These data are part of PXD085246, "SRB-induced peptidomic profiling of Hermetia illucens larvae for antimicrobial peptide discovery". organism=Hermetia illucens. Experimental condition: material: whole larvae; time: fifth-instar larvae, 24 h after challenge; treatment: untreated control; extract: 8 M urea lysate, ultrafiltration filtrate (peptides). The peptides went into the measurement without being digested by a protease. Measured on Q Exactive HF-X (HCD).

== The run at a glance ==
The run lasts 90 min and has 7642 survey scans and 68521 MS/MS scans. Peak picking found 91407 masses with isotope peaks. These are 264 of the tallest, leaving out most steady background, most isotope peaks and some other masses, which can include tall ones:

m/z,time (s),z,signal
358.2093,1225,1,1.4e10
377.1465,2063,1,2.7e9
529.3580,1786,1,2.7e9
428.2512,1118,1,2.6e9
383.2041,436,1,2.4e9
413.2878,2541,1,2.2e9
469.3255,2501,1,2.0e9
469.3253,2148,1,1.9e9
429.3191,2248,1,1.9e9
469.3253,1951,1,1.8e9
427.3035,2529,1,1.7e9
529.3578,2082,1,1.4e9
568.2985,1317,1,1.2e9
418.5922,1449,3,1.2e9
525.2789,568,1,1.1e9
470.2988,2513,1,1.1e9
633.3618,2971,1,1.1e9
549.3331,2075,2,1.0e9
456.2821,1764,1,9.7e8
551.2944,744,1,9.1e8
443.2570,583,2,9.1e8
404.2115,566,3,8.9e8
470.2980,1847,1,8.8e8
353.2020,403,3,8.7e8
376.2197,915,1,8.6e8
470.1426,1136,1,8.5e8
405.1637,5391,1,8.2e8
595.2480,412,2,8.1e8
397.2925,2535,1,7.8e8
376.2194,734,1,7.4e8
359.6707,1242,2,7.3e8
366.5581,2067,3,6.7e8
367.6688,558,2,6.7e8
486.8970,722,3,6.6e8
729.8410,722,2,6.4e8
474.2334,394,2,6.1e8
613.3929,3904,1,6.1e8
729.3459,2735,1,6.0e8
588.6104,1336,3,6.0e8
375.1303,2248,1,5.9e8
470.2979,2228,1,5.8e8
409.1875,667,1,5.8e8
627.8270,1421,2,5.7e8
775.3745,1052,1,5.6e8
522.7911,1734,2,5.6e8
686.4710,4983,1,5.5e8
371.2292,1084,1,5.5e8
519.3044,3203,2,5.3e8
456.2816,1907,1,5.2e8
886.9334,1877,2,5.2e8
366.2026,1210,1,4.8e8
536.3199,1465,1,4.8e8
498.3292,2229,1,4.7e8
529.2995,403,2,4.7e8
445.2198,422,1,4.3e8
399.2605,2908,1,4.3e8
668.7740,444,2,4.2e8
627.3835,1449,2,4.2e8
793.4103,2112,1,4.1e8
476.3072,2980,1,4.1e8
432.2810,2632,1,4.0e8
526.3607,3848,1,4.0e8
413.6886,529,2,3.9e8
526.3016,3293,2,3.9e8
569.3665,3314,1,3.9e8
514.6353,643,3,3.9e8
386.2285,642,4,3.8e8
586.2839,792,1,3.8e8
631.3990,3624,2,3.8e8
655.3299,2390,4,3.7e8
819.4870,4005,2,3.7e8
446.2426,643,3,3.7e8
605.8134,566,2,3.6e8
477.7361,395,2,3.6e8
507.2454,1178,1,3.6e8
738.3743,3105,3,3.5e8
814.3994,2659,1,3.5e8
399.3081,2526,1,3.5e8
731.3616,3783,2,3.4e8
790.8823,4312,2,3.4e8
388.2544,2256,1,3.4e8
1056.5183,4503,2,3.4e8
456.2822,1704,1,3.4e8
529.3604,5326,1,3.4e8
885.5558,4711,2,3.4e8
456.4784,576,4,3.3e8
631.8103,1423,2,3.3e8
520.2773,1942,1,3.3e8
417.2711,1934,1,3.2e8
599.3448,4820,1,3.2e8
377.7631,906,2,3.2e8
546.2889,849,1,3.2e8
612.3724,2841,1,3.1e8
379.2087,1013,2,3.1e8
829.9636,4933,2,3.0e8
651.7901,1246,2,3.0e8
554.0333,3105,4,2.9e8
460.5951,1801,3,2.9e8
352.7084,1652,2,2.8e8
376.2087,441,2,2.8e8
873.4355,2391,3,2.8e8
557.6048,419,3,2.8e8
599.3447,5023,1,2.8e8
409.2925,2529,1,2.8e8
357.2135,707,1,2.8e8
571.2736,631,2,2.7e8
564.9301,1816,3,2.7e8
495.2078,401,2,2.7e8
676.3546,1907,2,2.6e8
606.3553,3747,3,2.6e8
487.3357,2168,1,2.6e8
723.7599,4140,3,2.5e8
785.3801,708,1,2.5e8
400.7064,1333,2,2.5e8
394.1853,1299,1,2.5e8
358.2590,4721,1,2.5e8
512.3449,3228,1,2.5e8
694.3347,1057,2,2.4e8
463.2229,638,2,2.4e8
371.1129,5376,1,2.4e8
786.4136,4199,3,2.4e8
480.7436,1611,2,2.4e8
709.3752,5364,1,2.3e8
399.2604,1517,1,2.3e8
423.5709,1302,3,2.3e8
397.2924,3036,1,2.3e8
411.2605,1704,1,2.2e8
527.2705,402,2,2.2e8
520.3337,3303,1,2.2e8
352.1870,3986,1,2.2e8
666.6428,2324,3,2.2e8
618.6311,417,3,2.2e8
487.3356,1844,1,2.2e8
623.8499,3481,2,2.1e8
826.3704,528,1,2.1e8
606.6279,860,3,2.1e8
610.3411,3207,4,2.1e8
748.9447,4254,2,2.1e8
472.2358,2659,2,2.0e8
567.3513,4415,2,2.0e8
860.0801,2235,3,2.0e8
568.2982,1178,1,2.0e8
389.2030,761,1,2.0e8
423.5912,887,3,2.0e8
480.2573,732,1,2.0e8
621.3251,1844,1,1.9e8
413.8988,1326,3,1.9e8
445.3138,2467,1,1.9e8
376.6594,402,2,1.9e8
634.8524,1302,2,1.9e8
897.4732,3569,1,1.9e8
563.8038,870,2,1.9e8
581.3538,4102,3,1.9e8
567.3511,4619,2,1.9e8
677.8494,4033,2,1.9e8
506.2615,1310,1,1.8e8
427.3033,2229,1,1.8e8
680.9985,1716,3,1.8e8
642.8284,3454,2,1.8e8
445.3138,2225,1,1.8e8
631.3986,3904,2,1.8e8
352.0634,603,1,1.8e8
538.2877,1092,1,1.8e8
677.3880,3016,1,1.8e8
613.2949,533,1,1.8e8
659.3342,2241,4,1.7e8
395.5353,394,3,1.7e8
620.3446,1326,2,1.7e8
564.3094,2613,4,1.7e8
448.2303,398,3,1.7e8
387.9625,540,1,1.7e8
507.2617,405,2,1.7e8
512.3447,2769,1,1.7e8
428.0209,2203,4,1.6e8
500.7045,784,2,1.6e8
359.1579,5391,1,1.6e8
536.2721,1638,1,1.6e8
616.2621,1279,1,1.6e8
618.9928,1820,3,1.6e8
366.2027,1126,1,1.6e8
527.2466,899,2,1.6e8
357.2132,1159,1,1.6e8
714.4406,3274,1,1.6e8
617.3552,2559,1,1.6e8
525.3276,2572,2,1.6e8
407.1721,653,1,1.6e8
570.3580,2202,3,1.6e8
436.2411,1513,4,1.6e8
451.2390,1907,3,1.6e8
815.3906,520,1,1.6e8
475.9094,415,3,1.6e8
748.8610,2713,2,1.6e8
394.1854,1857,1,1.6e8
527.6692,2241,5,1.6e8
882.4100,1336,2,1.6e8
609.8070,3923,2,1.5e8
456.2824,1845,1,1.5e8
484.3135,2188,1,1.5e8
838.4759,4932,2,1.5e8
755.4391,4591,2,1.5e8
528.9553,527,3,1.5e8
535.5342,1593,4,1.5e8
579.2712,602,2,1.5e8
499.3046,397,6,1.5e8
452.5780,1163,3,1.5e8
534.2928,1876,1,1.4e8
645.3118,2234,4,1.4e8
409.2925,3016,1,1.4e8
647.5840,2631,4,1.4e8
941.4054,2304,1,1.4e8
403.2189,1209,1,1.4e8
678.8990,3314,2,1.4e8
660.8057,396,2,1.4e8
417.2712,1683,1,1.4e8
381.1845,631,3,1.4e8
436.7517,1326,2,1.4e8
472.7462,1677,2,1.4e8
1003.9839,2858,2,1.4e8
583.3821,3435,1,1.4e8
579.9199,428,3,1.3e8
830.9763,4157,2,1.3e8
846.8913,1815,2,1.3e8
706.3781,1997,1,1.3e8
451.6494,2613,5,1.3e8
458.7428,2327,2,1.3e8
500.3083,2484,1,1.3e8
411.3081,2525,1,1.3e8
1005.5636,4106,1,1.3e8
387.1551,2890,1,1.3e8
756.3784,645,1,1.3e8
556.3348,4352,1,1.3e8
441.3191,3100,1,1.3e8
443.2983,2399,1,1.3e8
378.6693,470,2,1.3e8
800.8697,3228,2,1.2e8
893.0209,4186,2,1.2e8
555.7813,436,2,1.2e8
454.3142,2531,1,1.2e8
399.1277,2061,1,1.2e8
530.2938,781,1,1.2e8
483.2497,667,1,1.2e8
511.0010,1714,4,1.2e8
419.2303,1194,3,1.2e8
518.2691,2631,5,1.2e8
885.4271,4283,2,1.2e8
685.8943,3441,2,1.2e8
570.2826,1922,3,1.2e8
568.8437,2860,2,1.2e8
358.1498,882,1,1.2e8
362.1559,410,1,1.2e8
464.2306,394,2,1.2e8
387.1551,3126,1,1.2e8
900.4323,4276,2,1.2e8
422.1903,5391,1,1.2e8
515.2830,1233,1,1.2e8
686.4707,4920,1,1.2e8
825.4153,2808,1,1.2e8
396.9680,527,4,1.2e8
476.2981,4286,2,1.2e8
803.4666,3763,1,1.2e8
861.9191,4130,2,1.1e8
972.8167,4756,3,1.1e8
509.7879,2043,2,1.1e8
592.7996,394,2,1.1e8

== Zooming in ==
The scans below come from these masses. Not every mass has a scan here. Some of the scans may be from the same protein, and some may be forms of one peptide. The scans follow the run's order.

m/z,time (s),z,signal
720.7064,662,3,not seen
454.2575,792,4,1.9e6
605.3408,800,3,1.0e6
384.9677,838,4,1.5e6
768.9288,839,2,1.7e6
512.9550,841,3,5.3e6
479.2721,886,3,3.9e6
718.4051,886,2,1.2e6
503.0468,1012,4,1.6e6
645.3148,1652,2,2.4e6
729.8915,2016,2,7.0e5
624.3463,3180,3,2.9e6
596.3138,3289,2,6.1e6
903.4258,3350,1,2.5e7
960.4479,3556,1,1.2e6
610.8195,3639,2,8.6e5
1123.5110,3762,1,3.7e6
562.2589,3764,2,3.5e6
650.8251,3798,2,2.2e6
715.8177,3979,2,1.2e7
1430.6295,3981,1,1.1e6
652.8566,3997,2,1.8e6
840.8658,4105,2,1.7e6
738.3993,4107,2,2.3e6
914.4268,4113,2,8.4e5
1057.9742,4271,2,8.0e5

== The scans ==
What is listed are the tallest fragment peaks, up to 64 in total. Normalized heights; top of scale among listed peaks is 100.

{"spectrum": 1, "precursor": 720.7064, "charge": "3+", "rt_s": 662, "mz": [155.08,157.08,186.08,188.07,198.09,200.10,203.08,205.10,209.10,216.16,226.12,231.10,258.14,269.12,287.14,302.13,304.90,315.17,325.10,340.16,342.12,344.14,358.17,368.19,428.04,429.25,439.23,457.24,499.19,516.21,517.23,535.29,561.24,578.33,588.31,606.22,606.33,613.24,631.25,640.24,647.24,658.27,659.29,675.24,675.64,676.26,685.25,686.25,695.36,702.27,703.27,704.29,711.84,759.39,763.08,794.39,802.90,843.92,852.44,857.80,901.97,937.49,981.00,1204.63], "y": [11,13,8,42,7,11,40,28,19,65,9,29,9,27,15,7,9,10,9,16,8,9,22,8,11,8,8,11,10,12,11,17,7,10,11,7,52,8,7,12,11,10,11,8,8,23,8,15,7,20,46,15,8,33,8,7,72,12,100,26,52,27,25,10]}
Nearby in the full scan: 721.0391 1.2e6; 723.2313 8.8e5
Sequence: AGASAVVSGANASSKGKRPNETT [highly likely]
From: Uncharacterized protein (HERILL_LOCUS12807, A0A7R8YYP3)
Fragment ions: 200.10 (b3), 258.14 (int SAV), 269.12 (b4-H2O), 287.14 (b4), 315.17 (int VSGA), 340.16 (b5-H2O), 358.17 (b5), 429.25 (a6), 439.23 (b6-H2O), 457.24 (b6), 695.36 (y13(2+)), 759.39 (y15(2+)), 794.39 (y16-NH3(2+)), 802.90 (y16(2+)), 843.92 (y17-NH3(2+)), 852.44 (y17(2+)), 901.97 (y18(2+)), 937.49 (y19(2+)), 981.00 (y20(2+)), 1204.63 (y11)

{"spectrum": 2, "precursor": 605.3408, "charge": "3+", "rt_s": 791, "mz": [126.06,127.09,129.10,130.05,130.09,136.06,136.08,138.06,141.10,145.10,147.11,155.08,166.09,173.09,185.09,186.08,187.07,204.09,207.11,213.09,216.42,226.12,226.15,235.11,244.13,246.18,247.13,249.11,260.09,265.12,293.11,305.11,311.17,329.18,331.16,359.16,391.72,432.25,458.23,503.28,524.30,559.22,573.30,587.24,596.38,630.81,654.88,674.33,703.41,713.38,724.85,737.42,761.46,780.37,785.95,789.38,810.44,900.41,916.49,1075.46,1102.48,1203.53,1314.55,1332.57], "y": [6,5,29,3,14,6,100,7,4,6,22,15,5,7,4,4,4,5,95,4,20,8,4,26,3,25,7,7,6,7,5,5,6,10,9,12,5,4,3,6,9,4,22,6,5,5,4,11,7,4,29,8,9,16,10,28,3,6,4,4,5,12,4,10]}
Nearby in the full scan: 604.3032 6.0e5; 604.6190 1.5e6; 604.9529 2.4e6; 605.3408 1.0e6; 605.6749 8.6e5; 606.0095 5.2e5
Sequence: ATAPPKVNHHPKKELF [highly likely]
From: Protein NATD1 (HERILL_LOCUS1163, A0A7R8YLS9)
Fragment ions: 145.10 (a2), 155.08 (b2-H2O), 166.09 (y1), 173.09 (b2), 226.12 (b3-H2O), 244.13 (b3), 524.30 (y13(3+)), 737.42 (y12(2+)), 761.46 (y6), 785.95 (y13(2+)), 916.49 (b9)

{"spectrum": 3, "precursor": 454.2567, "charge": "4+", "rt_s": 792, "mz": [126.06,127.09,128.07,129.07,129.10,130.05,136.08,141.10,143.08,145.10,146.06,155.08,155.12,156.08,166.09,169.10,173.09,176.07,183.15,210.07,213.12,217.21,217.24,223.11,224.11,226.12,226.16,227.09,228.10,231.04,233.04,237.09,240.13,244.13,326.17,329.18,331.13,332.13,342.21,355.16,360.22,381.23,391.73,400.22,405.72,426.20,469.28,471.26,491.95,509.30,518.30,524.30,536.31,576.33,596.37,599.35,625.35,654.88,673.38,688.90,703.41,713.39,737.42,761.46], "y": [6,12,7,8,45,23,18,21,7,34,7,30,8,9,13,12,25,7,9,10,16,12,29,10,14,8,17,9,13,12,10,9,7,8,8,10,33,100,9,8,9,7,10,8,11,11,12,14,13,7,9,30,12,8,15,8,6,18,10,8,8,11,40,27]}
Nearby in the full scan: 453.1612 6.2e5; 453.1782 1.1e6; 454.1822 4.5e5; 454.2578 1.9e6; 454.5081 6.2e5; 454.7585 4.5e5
Same neutral mass as scan 2, in a different charge state and at about the same time. Shared peaks include scan 2's b2, b3, y1, y6, y12(2+) and y13(3+).
Sequence: ATAPPKVNHHPKKELF [almost certain]
From: Protein NATD1 (HERILL_LOCUS1163, A0A7R8YLS9)
Fragment ions: 145.10 (a2), 155.08 (b2-H2O), 166.09 (y1), 173.09 (b2), 226.12 (b3-H2O), 244.13 (b3), 342.21 (int KVN), 381.23 (y6(2+)), 491.95 (y12(3+)), 518.30 (y8(2+)), 524.30 (y13(3+)), 536.31 (y4), 576.33 (int PKVNH), 596.37 (int PKKEL), 673.38 (int PPKVNH), 688.90 (y11(2+)), 713.39 (int PKVNHH), 737.42 (y12(2+)), 761.46 (y6)

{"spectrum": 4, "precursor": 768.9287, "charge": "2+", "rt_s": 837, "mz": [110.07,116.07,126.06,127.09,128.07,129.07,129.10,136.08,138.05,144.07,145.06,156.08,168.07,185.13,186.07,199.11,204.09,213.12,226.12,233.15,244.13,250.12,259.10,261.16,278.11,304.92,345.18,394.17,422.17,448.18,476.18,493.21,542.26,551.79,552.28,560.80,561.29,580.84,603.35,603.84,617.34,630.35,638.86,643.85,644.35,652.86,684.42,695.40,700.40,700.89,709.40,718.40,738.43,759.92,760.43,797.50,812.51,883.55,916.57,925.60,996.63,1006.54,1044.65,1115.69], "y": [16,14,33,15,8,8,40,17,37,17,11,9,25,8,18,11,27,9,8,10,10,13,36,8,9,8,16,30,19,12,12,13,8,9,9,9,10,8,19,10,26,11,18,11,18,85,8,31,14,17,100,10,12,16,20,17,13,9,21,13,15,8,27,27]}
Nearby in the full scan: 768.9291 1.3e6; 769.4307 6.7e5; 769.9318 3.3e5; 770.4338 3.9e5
Sequence: GSNYAKTRKNLALT [almost certain]
From: Succinate--CoA ligase [ADP/GDP-forming] subunit alpha, mitochondrial (HERILL_LOCUS5411, A0A7R8UK79)
Fragment ions: 136.08 (immonium Y), 145.06 (b2), 185.13 (int LA), 233.15 (y2), 250.12 (int NY-CO), 259.10 (b3), 278.11 (int NY), 394.17 (a4), 422.17 (b4), 476.18 (b5-NH3), 493.21 (b5), 551.79 (b10-H2O(2+)), 552.28 (b10-NH3(2+)), 560.80 (b10(2+)), 617.34 (b11(2+)), 643.85 (b12-H2O(2+)), 644.35 (b12-NH3(2+)), 652.86 (b12(2+)), 700.40 (b13-H2O(2+)), 700.89 (b13-NH3(2+)), 709.40 (b13(2+)), 759.92 (p-H2O(2+)), 760.43 (p-H2O(2+) iso1), 797.50 (y7-H2O), 916.57 (y8), 1006.54 (b9), 1044.65 (y9), 1115.69 (y10)

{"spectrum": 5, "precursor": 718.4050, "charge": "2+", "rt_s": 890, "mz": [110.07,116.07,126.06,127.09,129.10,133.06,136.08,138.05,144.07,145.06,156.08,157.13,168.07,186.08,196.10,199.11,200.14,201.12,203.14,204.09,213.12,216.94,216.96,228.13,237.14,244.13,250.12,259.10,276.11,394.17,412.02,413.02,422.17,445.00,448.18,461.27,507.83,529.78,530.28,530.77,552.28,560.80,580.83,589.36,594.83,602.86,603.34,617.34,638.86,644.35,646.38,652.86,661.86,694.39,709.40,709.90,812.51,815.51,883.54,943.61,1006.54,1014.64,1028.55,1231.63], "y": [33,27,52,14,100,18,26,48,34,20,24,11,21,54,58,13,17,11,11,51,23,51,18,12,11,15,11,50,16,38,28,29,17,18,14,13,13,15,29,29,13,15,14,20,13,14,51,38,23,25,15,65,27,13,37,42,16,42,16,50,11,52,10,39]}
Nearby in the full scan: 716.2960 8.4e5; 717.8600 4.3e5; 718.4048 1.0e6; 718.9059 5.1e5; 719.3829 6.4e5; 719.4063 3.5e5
Against scan 4, the neutral mass is about 101.05 Da lighter. Recurring here: that scan's b2, b3, b4, b9, b10(2+), b11(2+) and b12(2+). Moved by the same mass: scan 4's y8 to 815.51 (y7 here), y9 to 943.61 (y8 here), y10 to 1014.64 (y9 here).
Sequence: GSNYAKTRKNLAL [almost certain]
From: Succinate--CoA ligase [ADP/GDP-forming] subunit alpha, mitochondrial (HERILL_LOCUS5411, A0A7R8UK79)
Fragment ions: 136.08 (immonium Y), 145.06 (b2), 203.14 (y2), 259.10 (b3), 394.17 (a4), 422.17 (b4), 507.83 (y9(2+)), 552.28 (b10-NH3(2+)), 560.80 (b10(2+)), 589.36 (y10(2+)), 617.34 (b11(2+)), 644.35 (b12-NH3(2+)), 646.38 (y11(2+)), 652.86 (b12(2+)), 709.40 (p-H2O(2+)), 709.90 (p-NH3(2+)), 815.51 (y7), 943.61 (y8), 1006.54 (b9), 1014.64 (y9)

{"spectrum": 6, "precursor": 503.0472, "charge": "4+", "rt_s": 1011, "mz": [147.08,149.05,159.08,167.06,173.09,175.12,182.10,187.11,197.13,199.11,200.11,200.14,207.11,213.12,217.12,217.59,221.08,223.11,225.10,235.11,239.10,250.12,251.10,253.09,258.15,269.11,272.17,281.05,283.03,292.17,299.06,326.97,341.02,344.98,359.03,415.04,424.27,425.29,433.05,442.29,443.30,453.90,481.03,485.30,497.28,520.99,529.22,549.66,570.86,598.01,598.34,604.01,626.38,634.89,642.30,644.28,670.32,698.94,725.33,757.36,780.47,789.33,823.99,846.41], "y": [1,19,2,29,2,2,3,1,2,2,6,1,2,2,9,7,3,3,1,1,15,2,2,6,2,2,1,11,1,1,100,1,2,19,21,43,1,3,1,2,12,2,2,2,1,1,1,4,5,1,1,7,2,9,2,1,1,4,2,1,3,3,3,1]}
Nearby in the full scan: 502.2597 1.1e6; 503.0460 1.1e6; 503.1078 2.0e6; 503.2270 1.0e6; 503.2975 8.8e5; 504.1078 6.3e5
Sequence: AKYSYKQSKTRALLVPR [highly likely]
From: Uncharacterized protein (HERILL_LOCUS5719, A0A7R8UL94)
Fragment ions: 175.12 (y1), 182.10 (b3(2+)), 200.14 (b2), 272.17 (y2), 549.66 (y14(3+)), 570.86 (y10(2+)), 604.01 (y15(3+)), 626.38 (y11-NH3(2+)), 634.89 (y11(2+)), 698.94 (y12(2+)), 780.47 (y13(2+)), 823.99 (y14(2+))

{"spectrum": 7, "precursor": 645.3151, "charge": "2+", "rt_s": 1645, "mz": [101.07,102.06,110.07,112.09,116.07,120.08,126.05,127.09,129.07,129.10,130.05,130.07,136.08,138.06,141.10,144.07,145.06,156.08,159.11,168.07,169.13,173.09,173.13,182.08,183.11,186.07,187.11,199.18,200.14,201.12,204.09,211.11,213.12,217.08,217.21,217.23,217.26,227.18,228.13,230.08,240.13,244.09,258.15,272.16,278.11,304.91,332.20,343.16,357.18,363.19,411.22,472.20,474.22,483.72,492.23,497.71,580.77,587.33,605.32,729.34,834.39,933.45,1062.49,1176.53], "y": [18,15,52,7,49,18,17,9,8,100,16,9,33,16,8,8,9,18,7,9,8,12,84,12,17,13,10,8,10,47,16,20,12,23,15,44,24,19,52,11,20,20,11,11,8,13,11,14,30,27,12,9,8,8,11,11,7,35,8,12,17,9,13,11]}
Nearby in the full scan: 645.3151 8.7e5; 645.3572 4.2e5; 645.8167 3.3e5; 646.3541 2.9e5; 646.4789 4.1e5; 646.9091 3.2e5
Sequence: INEVDNLEKES [almost certain]
From: Integral membrane protein 2 (HERILL_LOCUS2961, A0A7R8YNL4)
Fragment ions: 102.06 (immonium E), 200.14 (a2), 211.11 (b2-NH3), 217.08 (y2-H2O), 228.13 (b2), 357.18 (b3), 363.19 (y3), 474.22 (y4-H2O), 492.23 (y4), 834.39 (y7), 933.45 (y8), 1062.49 (y9), 1176.53 (y10)

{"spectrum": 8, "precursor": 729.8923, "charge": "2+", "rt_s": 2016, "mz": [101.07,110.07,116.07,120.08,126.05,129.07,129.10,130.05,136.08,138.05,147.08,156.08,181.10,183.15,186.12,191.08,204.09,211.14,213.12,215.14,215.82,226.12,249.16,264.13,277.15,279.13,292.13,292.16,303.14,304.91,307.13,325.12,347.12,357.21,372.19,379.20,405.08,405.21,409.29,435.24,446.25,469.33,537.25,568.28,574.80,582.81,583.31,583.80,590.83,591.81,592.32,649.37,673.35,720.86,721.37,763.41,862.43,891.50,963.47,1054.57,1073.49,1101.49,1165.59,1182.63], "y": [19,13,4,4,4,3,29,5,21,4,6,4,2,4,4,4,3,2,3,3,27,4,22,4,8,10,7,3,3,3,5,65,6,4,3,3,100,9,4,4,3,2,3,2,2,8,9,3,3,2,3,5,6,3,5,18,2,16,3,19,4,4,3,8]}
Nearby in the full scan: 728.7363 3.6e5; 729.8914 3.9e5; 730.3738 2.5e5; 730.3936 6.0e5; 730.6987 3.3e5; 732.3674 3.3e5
Sequence: LYQYKNTLRPY [almost certain]
From: Hexamerin (HERILL_LOCUS4191, A0A7R8YPS8)
Fragment ions: 101.07 (immonium Q), 136.08 (immonium Y), 249.16 (a2), 277.15 (b2), 279.13 (y2), 405.21 (b3), 435.24 (y3), 446.25 (y7(2+)), 568.28 (b4), 582.81 (y9-H2O(2+)), 583.31 (y9-NH3(2+)), 590.83 (b9(2+)), 591.81 (y9(2+)), 592.32 (y9(2+) iso1), 649.37 (y5), 673.35 (y10(2+)), 721.37 (p-NH3(2+)), 763.41 (y6), 891.50 (y7), 1054.57 (y8), 1165.59 (y9-NH3), 1182.63 (y9)

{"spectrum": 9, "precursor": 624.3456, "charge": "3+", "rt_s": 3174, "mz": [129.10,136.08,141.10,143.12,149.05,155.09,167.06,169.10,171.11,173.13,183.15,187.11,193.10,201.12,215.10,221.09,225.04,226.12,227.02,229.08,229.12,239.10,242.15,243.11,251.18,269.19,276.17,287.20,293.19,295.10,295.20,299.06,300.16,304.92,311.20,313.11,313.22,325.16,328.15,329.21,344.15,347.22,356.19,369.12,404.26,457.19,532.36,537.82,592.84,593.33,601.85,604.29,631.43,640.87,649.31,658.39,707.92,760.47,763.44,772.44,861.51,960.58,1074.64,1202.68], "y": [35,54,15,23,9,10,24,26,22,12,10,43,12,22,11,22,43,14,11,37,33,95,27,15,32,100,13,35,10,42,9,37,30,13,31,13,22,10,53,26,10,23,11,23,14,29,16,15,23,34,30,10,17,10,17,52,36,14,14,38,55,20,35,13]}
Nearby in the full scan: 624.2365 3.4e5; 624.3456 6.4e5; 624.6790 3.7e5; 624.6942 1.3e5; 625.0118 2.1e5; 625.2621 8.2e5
Sequence: [Acetyl]-ADVEVLQNVTEVKKTR [almost certain]
From: LIM zinc-binding domain-containing protein (HERILL_LOCUS4763, A0A7R8UKG8)
Fragment ions: 229.08 (b2), 276.17 (y2), 300.16 (a3), 328.15 (b3), 344.15 (int DVE), 356.19 (int LQN), 404.26 (y3), 457.19 (b4), 532.36 (y4), 537.82 (y9(2+)), 592.84 (y10-H2O(2+)), 593.33 (y10-NH3(2+)), 601.85 (y10(2+)), 631.43 (y5), 658.39 (y11(2+)), 707.92 (y12(2+)), 760.47 (y6), 763.44 (y13-H2O(2+)), 772.44 (y13(2+)), 861.51 (y7), 960.58 (y8), 1074.64 (y9), 1202.68 (y10)

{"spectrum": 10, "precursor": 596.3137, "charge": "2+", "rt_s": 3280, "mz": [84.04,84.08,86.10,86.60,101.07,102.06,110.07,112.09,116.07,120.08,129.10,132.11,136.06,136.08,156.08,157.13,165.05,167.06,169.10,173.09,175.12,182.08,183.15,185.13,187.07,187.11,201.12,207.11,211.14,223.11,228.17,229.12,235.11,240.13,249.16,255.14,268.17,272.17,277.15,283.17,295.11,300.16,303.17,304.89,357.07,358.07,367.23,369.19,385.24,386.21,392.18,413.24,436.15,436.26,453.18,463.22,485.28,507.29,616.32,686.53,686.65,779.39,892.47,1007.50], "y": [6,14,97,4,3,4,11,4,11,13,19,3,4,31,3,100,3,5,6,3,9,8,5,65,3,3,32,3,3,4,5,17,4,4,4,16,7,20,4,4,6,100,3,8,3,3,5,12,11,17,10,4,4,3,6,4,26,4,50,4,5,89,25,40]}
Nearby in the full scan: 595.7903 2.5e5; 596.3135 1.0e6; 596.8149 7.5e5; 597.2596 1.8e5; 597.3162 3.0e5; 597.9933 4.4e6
Sequence: ALDIYMVNPR [almost certain]
From: Large ribosomal subunit protein uL6 (HERILL_LOCUS2347, A0A7R8UEJ5)
Fragment ions: 86.10 (immonium L/I), 112.09 (immonium R-NH3), 136.08 (immonium Y), 157.13 (a2), 175.12 (y1), 185.13 (b2), 201.12 (int LD-CO), 229.12 (int LD), 249.16 (int IY-CO), 255.14 (y2-NH3), 272.17 (y2), 277.15 (int IY), 295.11 (int YM), 300.16 (b3), 369.19 (y3-NH3), 385.24 (a4), 386.21 (y3), 392.18 (int DIY), 413.24 (b4), 485.28 (y4), 616.32 (y5), 779.39 (y6), 892.47 (y7), 1007.50 (y8)

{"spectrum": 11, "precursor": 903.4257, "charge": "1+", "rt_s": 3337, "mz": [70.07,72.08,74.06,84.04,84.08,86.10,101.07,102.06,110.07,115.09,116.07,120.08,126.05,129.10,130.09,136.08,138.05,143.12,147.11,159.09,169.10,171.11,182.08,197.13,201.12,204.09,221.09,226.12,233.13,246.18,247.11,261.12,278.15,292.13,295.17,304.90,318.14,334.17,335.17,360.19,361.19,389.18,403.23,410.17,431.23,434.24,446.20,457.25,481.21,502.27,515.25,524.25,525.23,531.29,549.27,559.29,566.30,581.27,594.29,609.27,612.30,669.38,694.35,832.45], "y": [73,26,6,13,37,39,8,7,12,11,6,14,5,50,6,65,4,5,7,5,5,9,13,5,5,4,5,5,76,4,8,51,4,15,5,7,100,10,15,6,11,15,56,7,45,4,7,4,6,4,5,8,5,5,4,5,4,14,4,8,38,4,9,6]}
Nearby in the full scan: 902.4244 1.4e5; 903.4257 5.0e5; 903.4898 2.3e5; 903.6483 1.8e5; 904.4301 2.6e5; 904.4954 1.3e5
Sequence: AGYPYGLY [almost certain]
From: Cuticle protein 16.5 (HERILL_LOCUS4723, A0A7R8UJ60)
Fragment ions: 70.07 (immonium P), 86.10 (immonium L/I), 101.07 (a2), 136.08 (immonium Y), 182.08 (y1), 292.13 (b3), 295.17 (y2), 318.14 (int GYP), 334.17 (y3-H2O), 361.19 (a4), 389.18 (b4), 431.23 (int PYGL), 481.21 (int GYPY), 515.25 (y4), 581.27 (a6), 609.27 (b6), 612.30 (y5)

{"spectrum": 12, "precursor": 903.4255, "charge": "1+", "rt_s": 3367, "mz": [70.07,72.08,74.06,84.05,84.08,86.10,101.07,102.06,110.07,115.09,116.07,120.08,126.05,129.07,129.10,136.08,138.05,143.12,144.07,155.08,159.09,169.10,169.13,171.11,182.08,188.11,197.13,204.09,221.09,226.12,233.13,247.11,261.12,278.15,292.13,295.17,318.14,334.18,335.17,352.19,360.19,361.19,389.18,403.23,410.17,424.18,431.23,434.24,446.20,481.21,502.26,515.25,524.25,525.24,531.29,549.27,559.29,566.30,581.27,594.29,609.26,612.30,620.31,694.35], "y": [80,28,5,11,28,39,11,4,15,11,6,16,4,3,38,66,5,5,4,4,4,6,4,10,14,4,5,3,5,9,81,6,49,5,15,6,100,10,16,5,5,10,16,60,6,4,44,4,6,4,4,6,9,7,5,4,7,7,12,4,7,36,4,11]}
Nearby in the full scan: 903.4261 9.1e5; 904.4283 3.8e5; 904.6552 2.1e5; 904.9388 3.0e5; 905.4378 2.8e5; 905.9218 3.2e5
Same precursor as scan 11. The peaks in common include scan 11's b3, b4, b6, y1, y2, y4 and y5.
Sequence: AGYPYGLY [almost certain]
From: Cuticle protein 16.5 (HERILL_LOCUS4723, A0A7R8UJ60)
Fragment ions: 70.07 (immonium P), 86.10 (immonium L/I), 101.07 (a2), 129.07 (b2), 136.08 (immonium Y), 182.08 (y1), 292.13 (b3), 295.17 (y2), 318.14 (int GYP), 334.18 (y3-H2O), 352.19 (y3), 361.19 (a4), 389.18 (b4), 424.18 (int YPY), 431.23 (int PYGL), 481.21 (int GYPY), 515.25 (y4), 581.27 (a6), 609.26 (b6), 612.30 (y5)

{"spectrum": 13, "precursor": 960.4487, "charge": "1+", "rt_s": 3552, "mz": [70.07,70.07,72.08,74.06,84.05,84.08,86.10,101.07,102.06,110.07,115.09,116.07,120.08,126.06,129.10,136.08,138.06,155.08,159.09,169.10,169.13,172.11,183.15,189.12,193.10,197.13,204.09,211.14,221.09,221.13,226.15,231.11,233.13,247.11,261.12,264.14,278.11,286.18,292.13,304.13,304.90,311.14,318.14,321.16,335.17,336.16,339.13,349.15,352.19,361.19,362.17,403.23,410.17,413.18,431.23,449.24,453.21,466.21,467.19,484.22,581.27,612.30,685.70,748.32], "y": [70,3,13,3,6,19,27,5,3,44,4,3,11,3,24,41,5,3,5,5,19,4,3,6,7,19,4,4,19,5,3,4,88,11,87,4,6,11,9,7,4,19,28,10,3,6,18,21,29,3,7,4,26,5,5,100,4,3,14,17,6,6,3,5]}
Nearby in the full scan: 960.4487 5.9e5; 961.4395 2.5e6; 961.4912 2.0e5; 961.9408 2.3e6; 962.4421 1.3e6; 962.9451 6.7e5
Sequence: GYAGYPYGL [highly likely]
From: Cuticle protein 16.5 (HERILL_LOCUS4723, A0A7R8UJ60)
Fragment ions: 70.07 (immonium P), 86.10 (immonium L/I), 136.08 (immonium Y), 189.12 (y2), 193.10 (a2), 221.09 (b2), 264.14 (a3), 292.13 (b3), 318.14 (int GYP), 321.16 (a4), 349.15 (b4), 352.19 (y3), 431.23 (y4-H2O), 449.24 (y4), 612.30 (y5)

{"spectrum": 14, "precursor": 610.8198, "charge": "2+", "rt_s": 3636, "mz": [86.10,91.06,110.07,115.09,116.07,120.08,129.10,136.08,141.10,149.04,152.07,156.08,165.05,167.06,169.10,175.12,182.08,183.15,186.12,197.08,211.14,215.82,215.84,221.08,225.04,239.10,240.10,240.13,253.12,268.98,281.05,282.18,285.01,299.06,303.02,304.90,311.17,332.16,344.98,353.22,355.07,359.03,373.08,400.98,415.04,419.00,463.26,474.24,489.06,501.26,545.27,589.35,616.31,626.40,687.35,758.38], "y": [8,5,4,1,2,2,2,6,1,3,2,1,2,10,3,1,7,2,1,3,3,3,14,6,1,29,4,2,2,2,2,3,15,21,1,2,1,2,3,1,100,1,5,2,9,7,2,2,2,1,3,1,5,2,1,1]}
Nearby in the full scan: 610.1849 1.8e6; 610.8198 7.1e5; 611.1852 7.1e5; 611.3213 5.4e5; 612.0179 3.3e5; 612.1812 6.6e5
Sequence: AAPAYAAAAPLAY [highly likely]
From: Cuticle protein 16.5 (HERILL_LOCUS4723, A0A7R8UJ60)
Fragment ions: 86.10 (immonium L/I), 115.09 (a2), 136.08 (immonium Y), 182.08 (y1), 240.13 (b3), 253.12 (y2), 311.17 (b4), 463.26 (y4), 474.24 (b5), 545.27 (b6), 616.31 (b7), 687.35 (b8), 758.38 (b9)

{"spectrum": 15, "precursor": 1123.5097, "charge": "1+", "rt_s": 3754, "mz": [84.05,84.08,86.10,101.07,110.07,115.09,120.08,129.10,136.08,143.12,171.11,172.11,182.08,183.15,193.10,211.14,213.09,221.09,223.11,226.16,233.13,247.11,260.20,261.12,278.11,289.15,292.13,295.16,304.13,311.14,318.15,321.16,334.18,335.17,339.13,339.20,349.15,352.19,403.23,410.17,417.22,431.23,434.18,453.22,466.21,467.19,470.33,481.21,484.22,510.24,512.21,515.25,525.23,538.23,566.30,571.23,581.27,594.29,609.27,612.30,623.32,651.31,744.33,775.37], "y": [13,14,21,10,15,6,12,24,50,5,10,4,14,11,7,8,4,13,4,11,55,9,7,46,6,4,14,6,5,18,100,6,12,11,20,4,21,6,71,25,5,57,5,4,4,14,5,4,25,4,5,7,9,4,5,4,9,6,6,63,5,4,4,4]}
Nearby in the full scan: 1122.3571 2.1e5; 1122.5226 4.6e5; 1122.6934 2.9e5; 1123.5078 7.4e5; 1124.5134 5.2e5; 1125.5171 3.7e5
Against scan 13, this peptide measures about 163.06 Da heavier. The peaks in common include scan 13's b2, b3 and b4. Moved by the same mass: that scan's y2 to 352.19 (y3 here), y3 to 515.25 (y4 here), y4 to 612.30 (y5 here), y5 to 775.37 (y6 here).
Sequence: GYAGYPYGLY [almost certain]
From: Cuticle protein 16.5 (HERILL_LOCUS4723, A0A7R8UJ60)
Fragment ions: 86.10 (immonium L/I), 136.08 (immonium Y), 182.08 (y1), 193.10 (a2), 221.09 (b2), 292.13 (b3), 295.16 (y2), 318.15 (int GYP), 321.16 (a4), 334.18 (y3-H2O), 349.15 (b4), 352.19 (y3), 431.23 (int PYGL), 481.21 (int GYPY), 484.22 (a5), 512.21 (b5), 515.25 (y4), 581.27 (a6), 609.27 (b6), 612.30 (y5), 775.37 (y6)

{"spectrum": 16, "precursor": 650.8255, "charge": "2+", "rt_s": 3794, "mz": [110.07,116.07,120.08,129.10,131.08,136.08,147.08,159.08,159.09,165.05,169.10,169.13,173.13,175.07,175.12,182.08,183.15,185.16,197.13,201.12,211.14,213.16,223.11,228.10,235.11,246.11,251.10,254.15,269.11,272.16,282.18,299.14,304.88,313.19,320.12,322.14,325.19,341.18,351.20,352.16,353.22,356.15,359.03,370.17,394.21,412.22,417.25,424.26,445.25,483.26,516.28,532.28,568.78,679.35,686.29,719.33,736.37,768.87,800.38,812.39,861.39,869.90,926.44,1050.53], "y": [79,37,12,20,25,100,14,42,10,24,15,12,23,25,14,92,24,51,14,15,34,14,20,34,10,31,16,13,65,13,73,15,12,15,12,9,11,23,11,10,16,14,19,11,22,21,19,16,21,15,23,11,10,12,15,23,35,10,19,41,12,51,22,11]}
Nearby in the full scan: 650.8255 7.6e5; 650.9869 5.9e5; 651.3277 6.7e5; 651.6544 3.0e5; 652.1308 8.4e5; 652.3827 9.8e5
Sequence: SASIAAPLAYSSY [almost certain]
From: Cuticle protein 16.5 (HERILL_LOCUS4723, A0A7R8UJ60)
Fragment ions: 131.08 (a2), 136.08 (immonium Y), 159.08 (b2), 182.08 (y1), 228.10 (b3-H2O), 246.11 (b3), 251.10 (y2-H2O), 254.15 (int ASI-H2O), 269.11 (y2), 272.16 (int ASI), 282.18 (int APL), 322.14 (int AYS), 341.18 (b4-H2O), 353.22 (int IAAP), 356.15 (y3), 412.22 (b5-H2O), 445.25 (int PLAY), 483.26 (b6-H2O), 532.28 (int PLAYS), 800.38 (y7)

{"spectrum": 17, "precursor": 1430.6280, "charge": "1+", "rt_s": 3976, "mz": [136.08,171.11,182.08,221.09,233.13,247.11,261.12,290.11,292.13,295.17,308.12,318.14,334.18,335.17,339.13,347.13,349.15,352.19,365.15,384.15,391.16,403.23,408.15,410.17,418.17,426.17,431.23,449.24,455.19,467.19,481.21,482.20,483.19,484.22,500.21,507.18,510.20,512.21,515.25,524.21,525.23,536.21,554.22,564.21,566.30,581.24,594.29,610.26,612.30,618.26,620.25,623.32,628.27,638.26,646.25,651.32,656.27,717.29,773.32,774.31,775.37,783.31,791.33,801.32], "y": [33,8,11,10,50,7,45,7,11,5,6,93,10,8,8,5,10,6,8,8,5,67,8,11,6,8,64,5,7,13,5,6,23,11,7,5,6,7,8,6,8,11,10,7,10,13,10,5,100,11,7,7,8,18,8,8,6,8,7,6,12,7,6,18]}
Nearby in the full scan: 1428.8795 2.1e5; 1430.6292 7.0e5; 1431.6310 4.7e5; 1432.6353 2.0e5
Relative to scan 15, the neutral mass is about 307.12 Da heavier. Shared peaks include that scan's y1, y2, y3, y4, y5 and y6. Shifted by that mass: scan 15's b4 to 656.27 (b7 here).
Sequence: GSYGYAGYPYGLY [almost certain]
From: Cuticle protein 16.5 (HERILL_LOCUS4723, A0A7R8UJ60)
Fragment ions: 136.08 (immonium Y), 182.08 (y1), 292.13 (int GYA), 295.17 (y2), 308.12 (b3), 318.14 (int GYP), 334.18 (y3-H2O), 349.15 (int GYAG), 352.19 (y3), 365.15 (b4), 384.15 (int YGY), 431.23 (int PYGL), 455.19 (int YGYA), 481.21 (int GYPY), 515.25 (y4), 581.24 (b6-H2O), 612.30 (y5), 628.27 (a7), 638.26 (b7-H2O), 656.27 (b7), 775.37 (y6), 801.32 (b8-H2O)

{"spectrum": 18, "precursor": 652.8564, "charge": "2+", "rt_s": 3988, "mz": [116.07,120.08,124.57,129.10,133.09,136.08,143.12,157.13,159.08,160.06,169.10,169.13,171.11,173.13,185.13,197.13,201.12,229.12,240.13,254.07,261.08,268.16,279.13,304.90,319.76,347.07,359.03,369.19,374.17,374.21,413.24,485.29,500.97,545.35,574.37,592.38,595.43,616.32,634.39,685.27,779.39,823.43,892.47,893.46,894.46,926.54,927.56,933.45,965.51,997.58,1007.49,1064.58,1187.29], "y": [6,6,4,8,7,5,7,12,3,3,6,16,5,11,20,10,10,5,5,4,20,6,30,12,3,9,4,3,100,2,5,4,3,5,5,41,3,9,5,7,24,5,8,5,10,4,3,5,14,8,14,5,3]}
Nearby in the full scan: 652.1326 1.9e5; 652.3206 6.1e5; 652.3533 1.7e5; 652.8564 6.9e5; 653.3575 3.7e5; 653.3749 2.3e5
Relative to scan 10, the neutral mass is about 113.09 Da heavier. Shared peaks include that scan's y4, y5, y6, y7 and y8. Moved by the same mass: scan 10's b3 to 413.24 (b4 here).
Sequence: LALDIYMVNPR [almost certain]
From: Large ribosomal subunit protein uL6 (HERILL_LOCUS2347, A0A7R8UEJ5)
Fragment ions: 136.08 (immonium Y), 157.13 (a2), 185.13 (b2), 369.19 (y3-NH3), 413.24 (b4), 485.29 (y4), 616.32 (y5), 779.39 (y6), 892.47 (y7), 1007.49 (y8)

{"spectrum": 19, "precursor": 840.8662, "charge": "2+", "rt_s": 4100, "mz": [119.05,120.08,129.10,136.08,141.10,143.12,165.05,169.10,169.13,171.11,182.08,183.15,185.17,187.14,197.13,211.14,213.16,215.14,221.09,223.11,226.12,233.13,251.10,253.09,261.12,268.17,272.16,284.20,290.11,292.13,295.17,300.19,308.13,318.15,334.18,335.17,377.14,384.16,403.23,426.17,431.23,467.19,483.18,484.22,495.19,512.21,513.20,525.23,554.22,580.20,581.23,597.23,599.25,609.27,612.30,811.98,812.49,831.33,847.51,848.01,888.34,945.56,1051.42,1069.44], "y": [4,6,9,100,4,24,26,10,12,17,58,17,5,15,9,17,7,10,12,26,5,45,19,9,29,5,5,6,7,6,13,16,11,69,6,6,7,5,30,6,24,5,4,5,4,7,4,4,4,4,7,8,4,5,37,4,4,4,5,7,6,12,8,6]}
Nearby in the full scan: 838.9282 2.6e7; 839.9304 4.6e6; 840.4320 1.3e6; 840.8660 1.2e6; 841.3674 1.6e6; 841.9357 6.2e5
Against scan 17, the neutral mass is about 250.10 Da heavier. Shared peaks include that scan's y1, y2 and y5.
Sequence: SYGSYGYAGYPYGLY [highly likely]
From: Cuticle protein 16.5 (HERILL_LOCUS4723, A0A7R8UJ60)
Fragment ions: 136.08 (immonium Y), 182.08 (y1), 223.11 (a2), 251.10 (b2), 290.11 (b3-H2O), 292.13 (int GYA), 295.17 (y2), 308.13 (b3), 318.15 (int GYP), 334.18 (y3-H2O), 377.14 (b4-H2O), 384.16 (int YGY), 431.23 (int PYGL), 597.23 (b6-H2O), 612.30 (y5), 831.33 (b8-H2O), 1051.42 (b10-H2O), 1069.44 (b10)

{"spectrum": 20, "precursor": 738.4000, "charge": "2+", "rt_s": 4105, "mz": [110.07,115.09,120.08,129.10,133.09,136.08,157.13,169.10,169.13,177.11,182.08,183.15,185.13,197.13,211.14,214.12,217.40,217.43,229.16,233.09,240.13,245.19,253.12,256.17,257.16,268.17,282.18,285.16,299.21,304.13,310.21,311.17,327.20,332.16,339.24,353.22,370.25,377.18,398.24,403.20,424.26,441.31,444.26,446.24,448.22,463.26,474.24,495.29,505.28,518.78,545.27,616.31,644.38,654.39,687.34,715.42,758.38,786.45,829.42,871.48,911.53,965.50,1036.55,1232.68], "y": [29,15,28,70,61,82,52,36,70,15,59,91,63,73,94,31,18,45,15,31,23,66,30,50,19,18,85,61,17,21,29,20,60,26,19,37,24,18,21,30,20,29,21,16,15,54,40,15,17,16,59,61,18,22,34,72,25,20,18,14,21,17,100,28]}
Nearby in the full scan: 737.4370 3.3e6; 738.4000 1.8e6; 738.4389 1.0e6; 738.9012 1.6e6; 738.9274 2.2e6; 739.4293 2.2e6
Relative to scan 14, the neutral mass is about 255.16 Da heavier. Recurring here: that scan's y1, y2 and y4. Shifted by that mass: that scan's b3 to 495.29 (b6 here).
Sequence: AIAAAPAYAAAAPLAY [almost certain]
From: Cuticle protein 16.5 (HERILL_LOCUS4723, A0A7R8UJ60)
Fragment ions: 136.08 (immonium Y), 157.13 (a2), 182.08 (y1), 185.13 (b2), 214.12 (int AAA), 240.13 (int AAP), 253.12 (y2), 256.17 (b3), 282.18 (int APL), 285.16 (int AAAA), 299.21 (a4), 311.17 (int AAAP), 327.20 (b4), 332.16 (int PAY), 353.22 (int AAPL), 370.25 (a5), 377.18 (int AYAA), 398.24 (b5), 403.20 (int APAY), 463.26 (y4), 474.24 (int PAYAA), 495.29 (b6), 545.27 (int PAYAAA)

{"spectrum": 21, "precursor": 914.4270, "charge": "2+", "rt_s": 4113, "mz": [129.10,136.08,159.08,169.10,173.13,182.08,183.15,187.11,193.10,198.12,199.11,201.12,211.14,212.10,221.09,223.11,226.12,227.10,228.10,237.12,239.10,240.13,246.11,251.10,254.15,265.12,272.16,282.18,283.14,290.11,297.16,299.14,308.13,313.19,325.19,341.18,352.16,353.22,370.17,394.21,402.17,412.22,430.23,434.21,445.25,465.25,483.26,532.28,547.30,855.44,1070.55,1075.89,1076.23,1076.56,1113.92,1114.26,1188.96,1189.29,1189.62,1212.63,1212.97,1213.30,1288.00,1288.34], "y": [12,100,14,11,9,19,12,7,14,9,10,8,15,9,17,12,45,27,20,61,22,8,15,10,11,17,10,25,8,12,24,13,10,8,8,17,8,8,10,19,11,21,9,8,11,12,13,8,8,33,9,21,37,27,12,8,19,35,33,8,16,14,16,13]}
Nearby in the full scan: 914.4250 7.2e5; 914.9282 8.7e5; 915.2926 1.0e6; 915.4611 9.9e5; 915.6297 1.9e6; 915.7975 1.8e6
Relative to scan 16, this peptide measures about 527.20 Da heavier. Shared peaks include scan 16's b2, b3 and y1.
Sequence: SASIAAPLAYSSYGSYGY [highly likely]
From: Cuticle protein 16.5 (HERILL_LOCUS4723, A0A7R8UJ60)
Fragment ions: 136.08 (immonium Y), 159.08 (b2), 182.08 (y1), 221.09 (y2-H2O), 228.10 (b3-H2O), 239.10 (y2), 240.13 (int AAP), 246.11 (b3), 254.15 (int ASI-H2O), 272.16 (int ASI), 282.18 (int APL), 290.11 (int SYG-H2O), 308.13 (int SYG), 341.18 (b4-H2O), 353.22 (int IAAP), 402.17 (y3), 412.22 (b5-H2O), 430.23 (b5), 445.25 (int PLAY), 483.26 (b6-H2O), 532.28 (int PLAYS)

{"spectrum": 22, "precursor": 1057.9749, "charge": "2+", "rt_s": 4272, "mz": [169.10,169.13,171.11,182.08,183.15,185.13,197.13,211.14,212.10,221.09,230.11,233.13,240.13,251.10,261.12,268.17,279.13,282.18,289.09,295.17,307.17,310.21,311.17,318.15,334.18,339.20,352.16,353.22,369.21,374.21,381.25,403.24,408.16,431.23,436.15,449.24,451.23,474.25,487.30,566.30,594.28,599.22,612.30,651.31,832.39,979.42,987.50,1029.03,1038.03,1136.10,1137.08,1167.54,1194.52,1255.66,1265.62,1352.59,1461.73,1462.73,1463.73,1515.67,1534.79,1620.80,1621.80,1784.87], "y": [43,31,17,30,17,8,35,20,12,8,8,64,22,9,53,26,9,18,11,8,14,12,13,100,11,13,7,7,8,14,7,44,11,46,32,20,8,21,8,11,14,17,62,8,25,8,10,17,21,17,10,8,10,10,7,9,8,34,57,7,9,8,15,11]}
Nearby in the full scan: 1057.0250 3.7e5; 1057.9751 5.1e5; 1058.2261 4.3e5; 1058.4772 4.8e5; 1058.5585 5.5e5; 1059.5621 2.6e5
Relative to scan 19, this peptide measures about 434.22 Da heavier. The peaks in common include scan 19's y1, y2 and y5.
Sequence: LAYSSYGSYGYAGYPYGLY [highly likely]
From: Cuticle protein 16.5 (HERILL_LOCUS4723, A0A7R8UJ60)
Fragment ions: 182.08 (y1), 185.13 (b2), 295.17 (y2), 334.18 (y3-H2O), 612.30 (y5), 832.39 (y7)

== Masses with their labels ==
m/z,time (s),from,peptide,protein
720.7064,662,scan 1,AGASAVVSGANASSKGKRPNETT,Uncharacterized protein (A0A7R8YYP3)
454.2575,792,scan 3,ATAPPKVNHHPKKELF,Protein NATD1 (A0A7R8YLS9)
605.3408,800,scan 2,ATAPPKVNHHPKKELF,Protein NATD1 (A0A7R8YLS9)
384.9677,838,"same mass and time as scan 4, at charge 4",GSNYAKTRKNLALT,"Succinate--CoA ligase [ADP/GDP-forming] subunit alpha, mitochondrial (A0A7R8UK79)"
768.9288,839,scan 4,GSNYAKTRKNLALT,"Succinate--CoA ligase [ADP/GDP-forming] subunit alpha, mitochondrial (A0A7R8UK79)"
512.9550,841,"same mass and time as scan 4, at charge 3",GSNYAKTRKNLALT,"Succinate--CoA ligase [ADP/GDP-forming] subunit alpha, mitochondrial (A0A7R8UK79)"
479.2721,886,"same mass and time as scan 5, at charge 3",GSNYAKTRKNLAL,"Succinate--CoA ligase [ADP/GDP-forming] subunit alpha, mitochondrial (A0A7R8UK79)"
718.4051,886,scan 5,GSNYAKTRKNLAL,"Succinate--CoA ligase [ADP/GDP-forming] subunit alpha, mitochondrial (A0A7R8UK79)"
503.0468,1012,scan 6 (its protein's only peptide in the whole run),AKYSYKQSKTRALLVPR,Uncharacterized protein (A0A7R8UL94) (rests on one peptide)
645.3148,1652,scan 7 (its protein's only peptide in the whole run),INEVDNLEKES,Integral membrane protein 2 (A0A7R8YNL4) (rests on one peptide)
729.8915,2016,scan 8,LYQYKNTLRPY,Hexamerin (A0A7R8YPS8)
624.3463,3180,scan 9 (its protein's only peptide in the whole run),[Acetyl]-ADVEVLQNVTEVKKTR,LIM zinc-binding domain-containing protein (A0A7R8UKG8) (rests on one peptide)
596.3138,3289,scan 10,ALDIYMVNPR,Large ribosomal subunit protein uL6 (A0A7R8UEJ5)
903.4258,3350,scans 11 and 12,AGYPYGLY,Cuticle protein 16.5 (A0A7R8UJ60)
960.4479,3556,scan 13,GYAGYPYGL,Cuticle protein 16.5 (A0A7R8UJ60)
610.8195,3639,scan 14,AAPAYAAAAPLAY,Cuticle protein 16.5 (A0A7R8UJ60)
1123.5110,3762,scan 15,GYAGYPYGLY,Cuticle protein 16.5 (A0A7R8UJ60)
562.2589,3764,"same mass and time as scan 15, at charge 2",GYAGYPYGLY,Cuticle protein 16.5 (A0A7R8UJ60)
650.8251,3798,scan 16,SASIAAPLAYSSY,Cuticle protein 16.5 (A0A7R8UJ60)
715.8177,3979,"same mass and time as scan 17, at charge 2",GSYGYAGYPYGLY,Cuticle protein 16.5 (A0A7R8UJ60)
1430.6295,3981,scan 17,GSYGYAGYPYGLY,Cuticle protein 16.5 (A0A7R8UJ60)
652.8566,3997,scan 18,LALDIYMVNPR,Large ribosomal subunit protein uL6 (A0A7R8UEJ5)
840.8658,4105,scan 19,SYGSYGYAGYPYGLY,Cuticle protein 16.5 (A0A7R8UJ60)
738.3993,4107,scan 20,AIAAAPAYAAAAPLAY,Cuticle protein 16.5 (A0A7R8UJ60)
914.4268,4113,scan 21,SASIAAPLAYSSYGSYGY,Cuticle protein 16.5 (A0A7R8UJ60)
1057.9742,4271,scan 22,LAYSSYGSYGYAGYPYGLY,Cuticle protein 16.5 (A0A7R8UJ60)

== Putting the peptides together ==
- Scans 4 and 5: 2 peptides of Succinate--CoA ligase [ADP/GDP-forming] subunit alpha, mitochondrial (HERILL_LOCUS5411, A0A7R8UK79). These scans cover residues 22-35 of its 328 residues.
- Scans 10 and 18: 2 peptides of Large ribosomal subunit protein uL6 (HERILL_LOCUS2347, A0A7R8UEJ5). These scans cover residues 41-51 of its 190 residues.
- Scans 11, 12, 13, 14, 15, 16, 17, 19, 20, 21 and 22: 10 peptides of Cuticle protein 16.5 (HERILL_LOCUS4723, A0A7R8UJ60). These scans cover residues 59-100 of its 106 residues.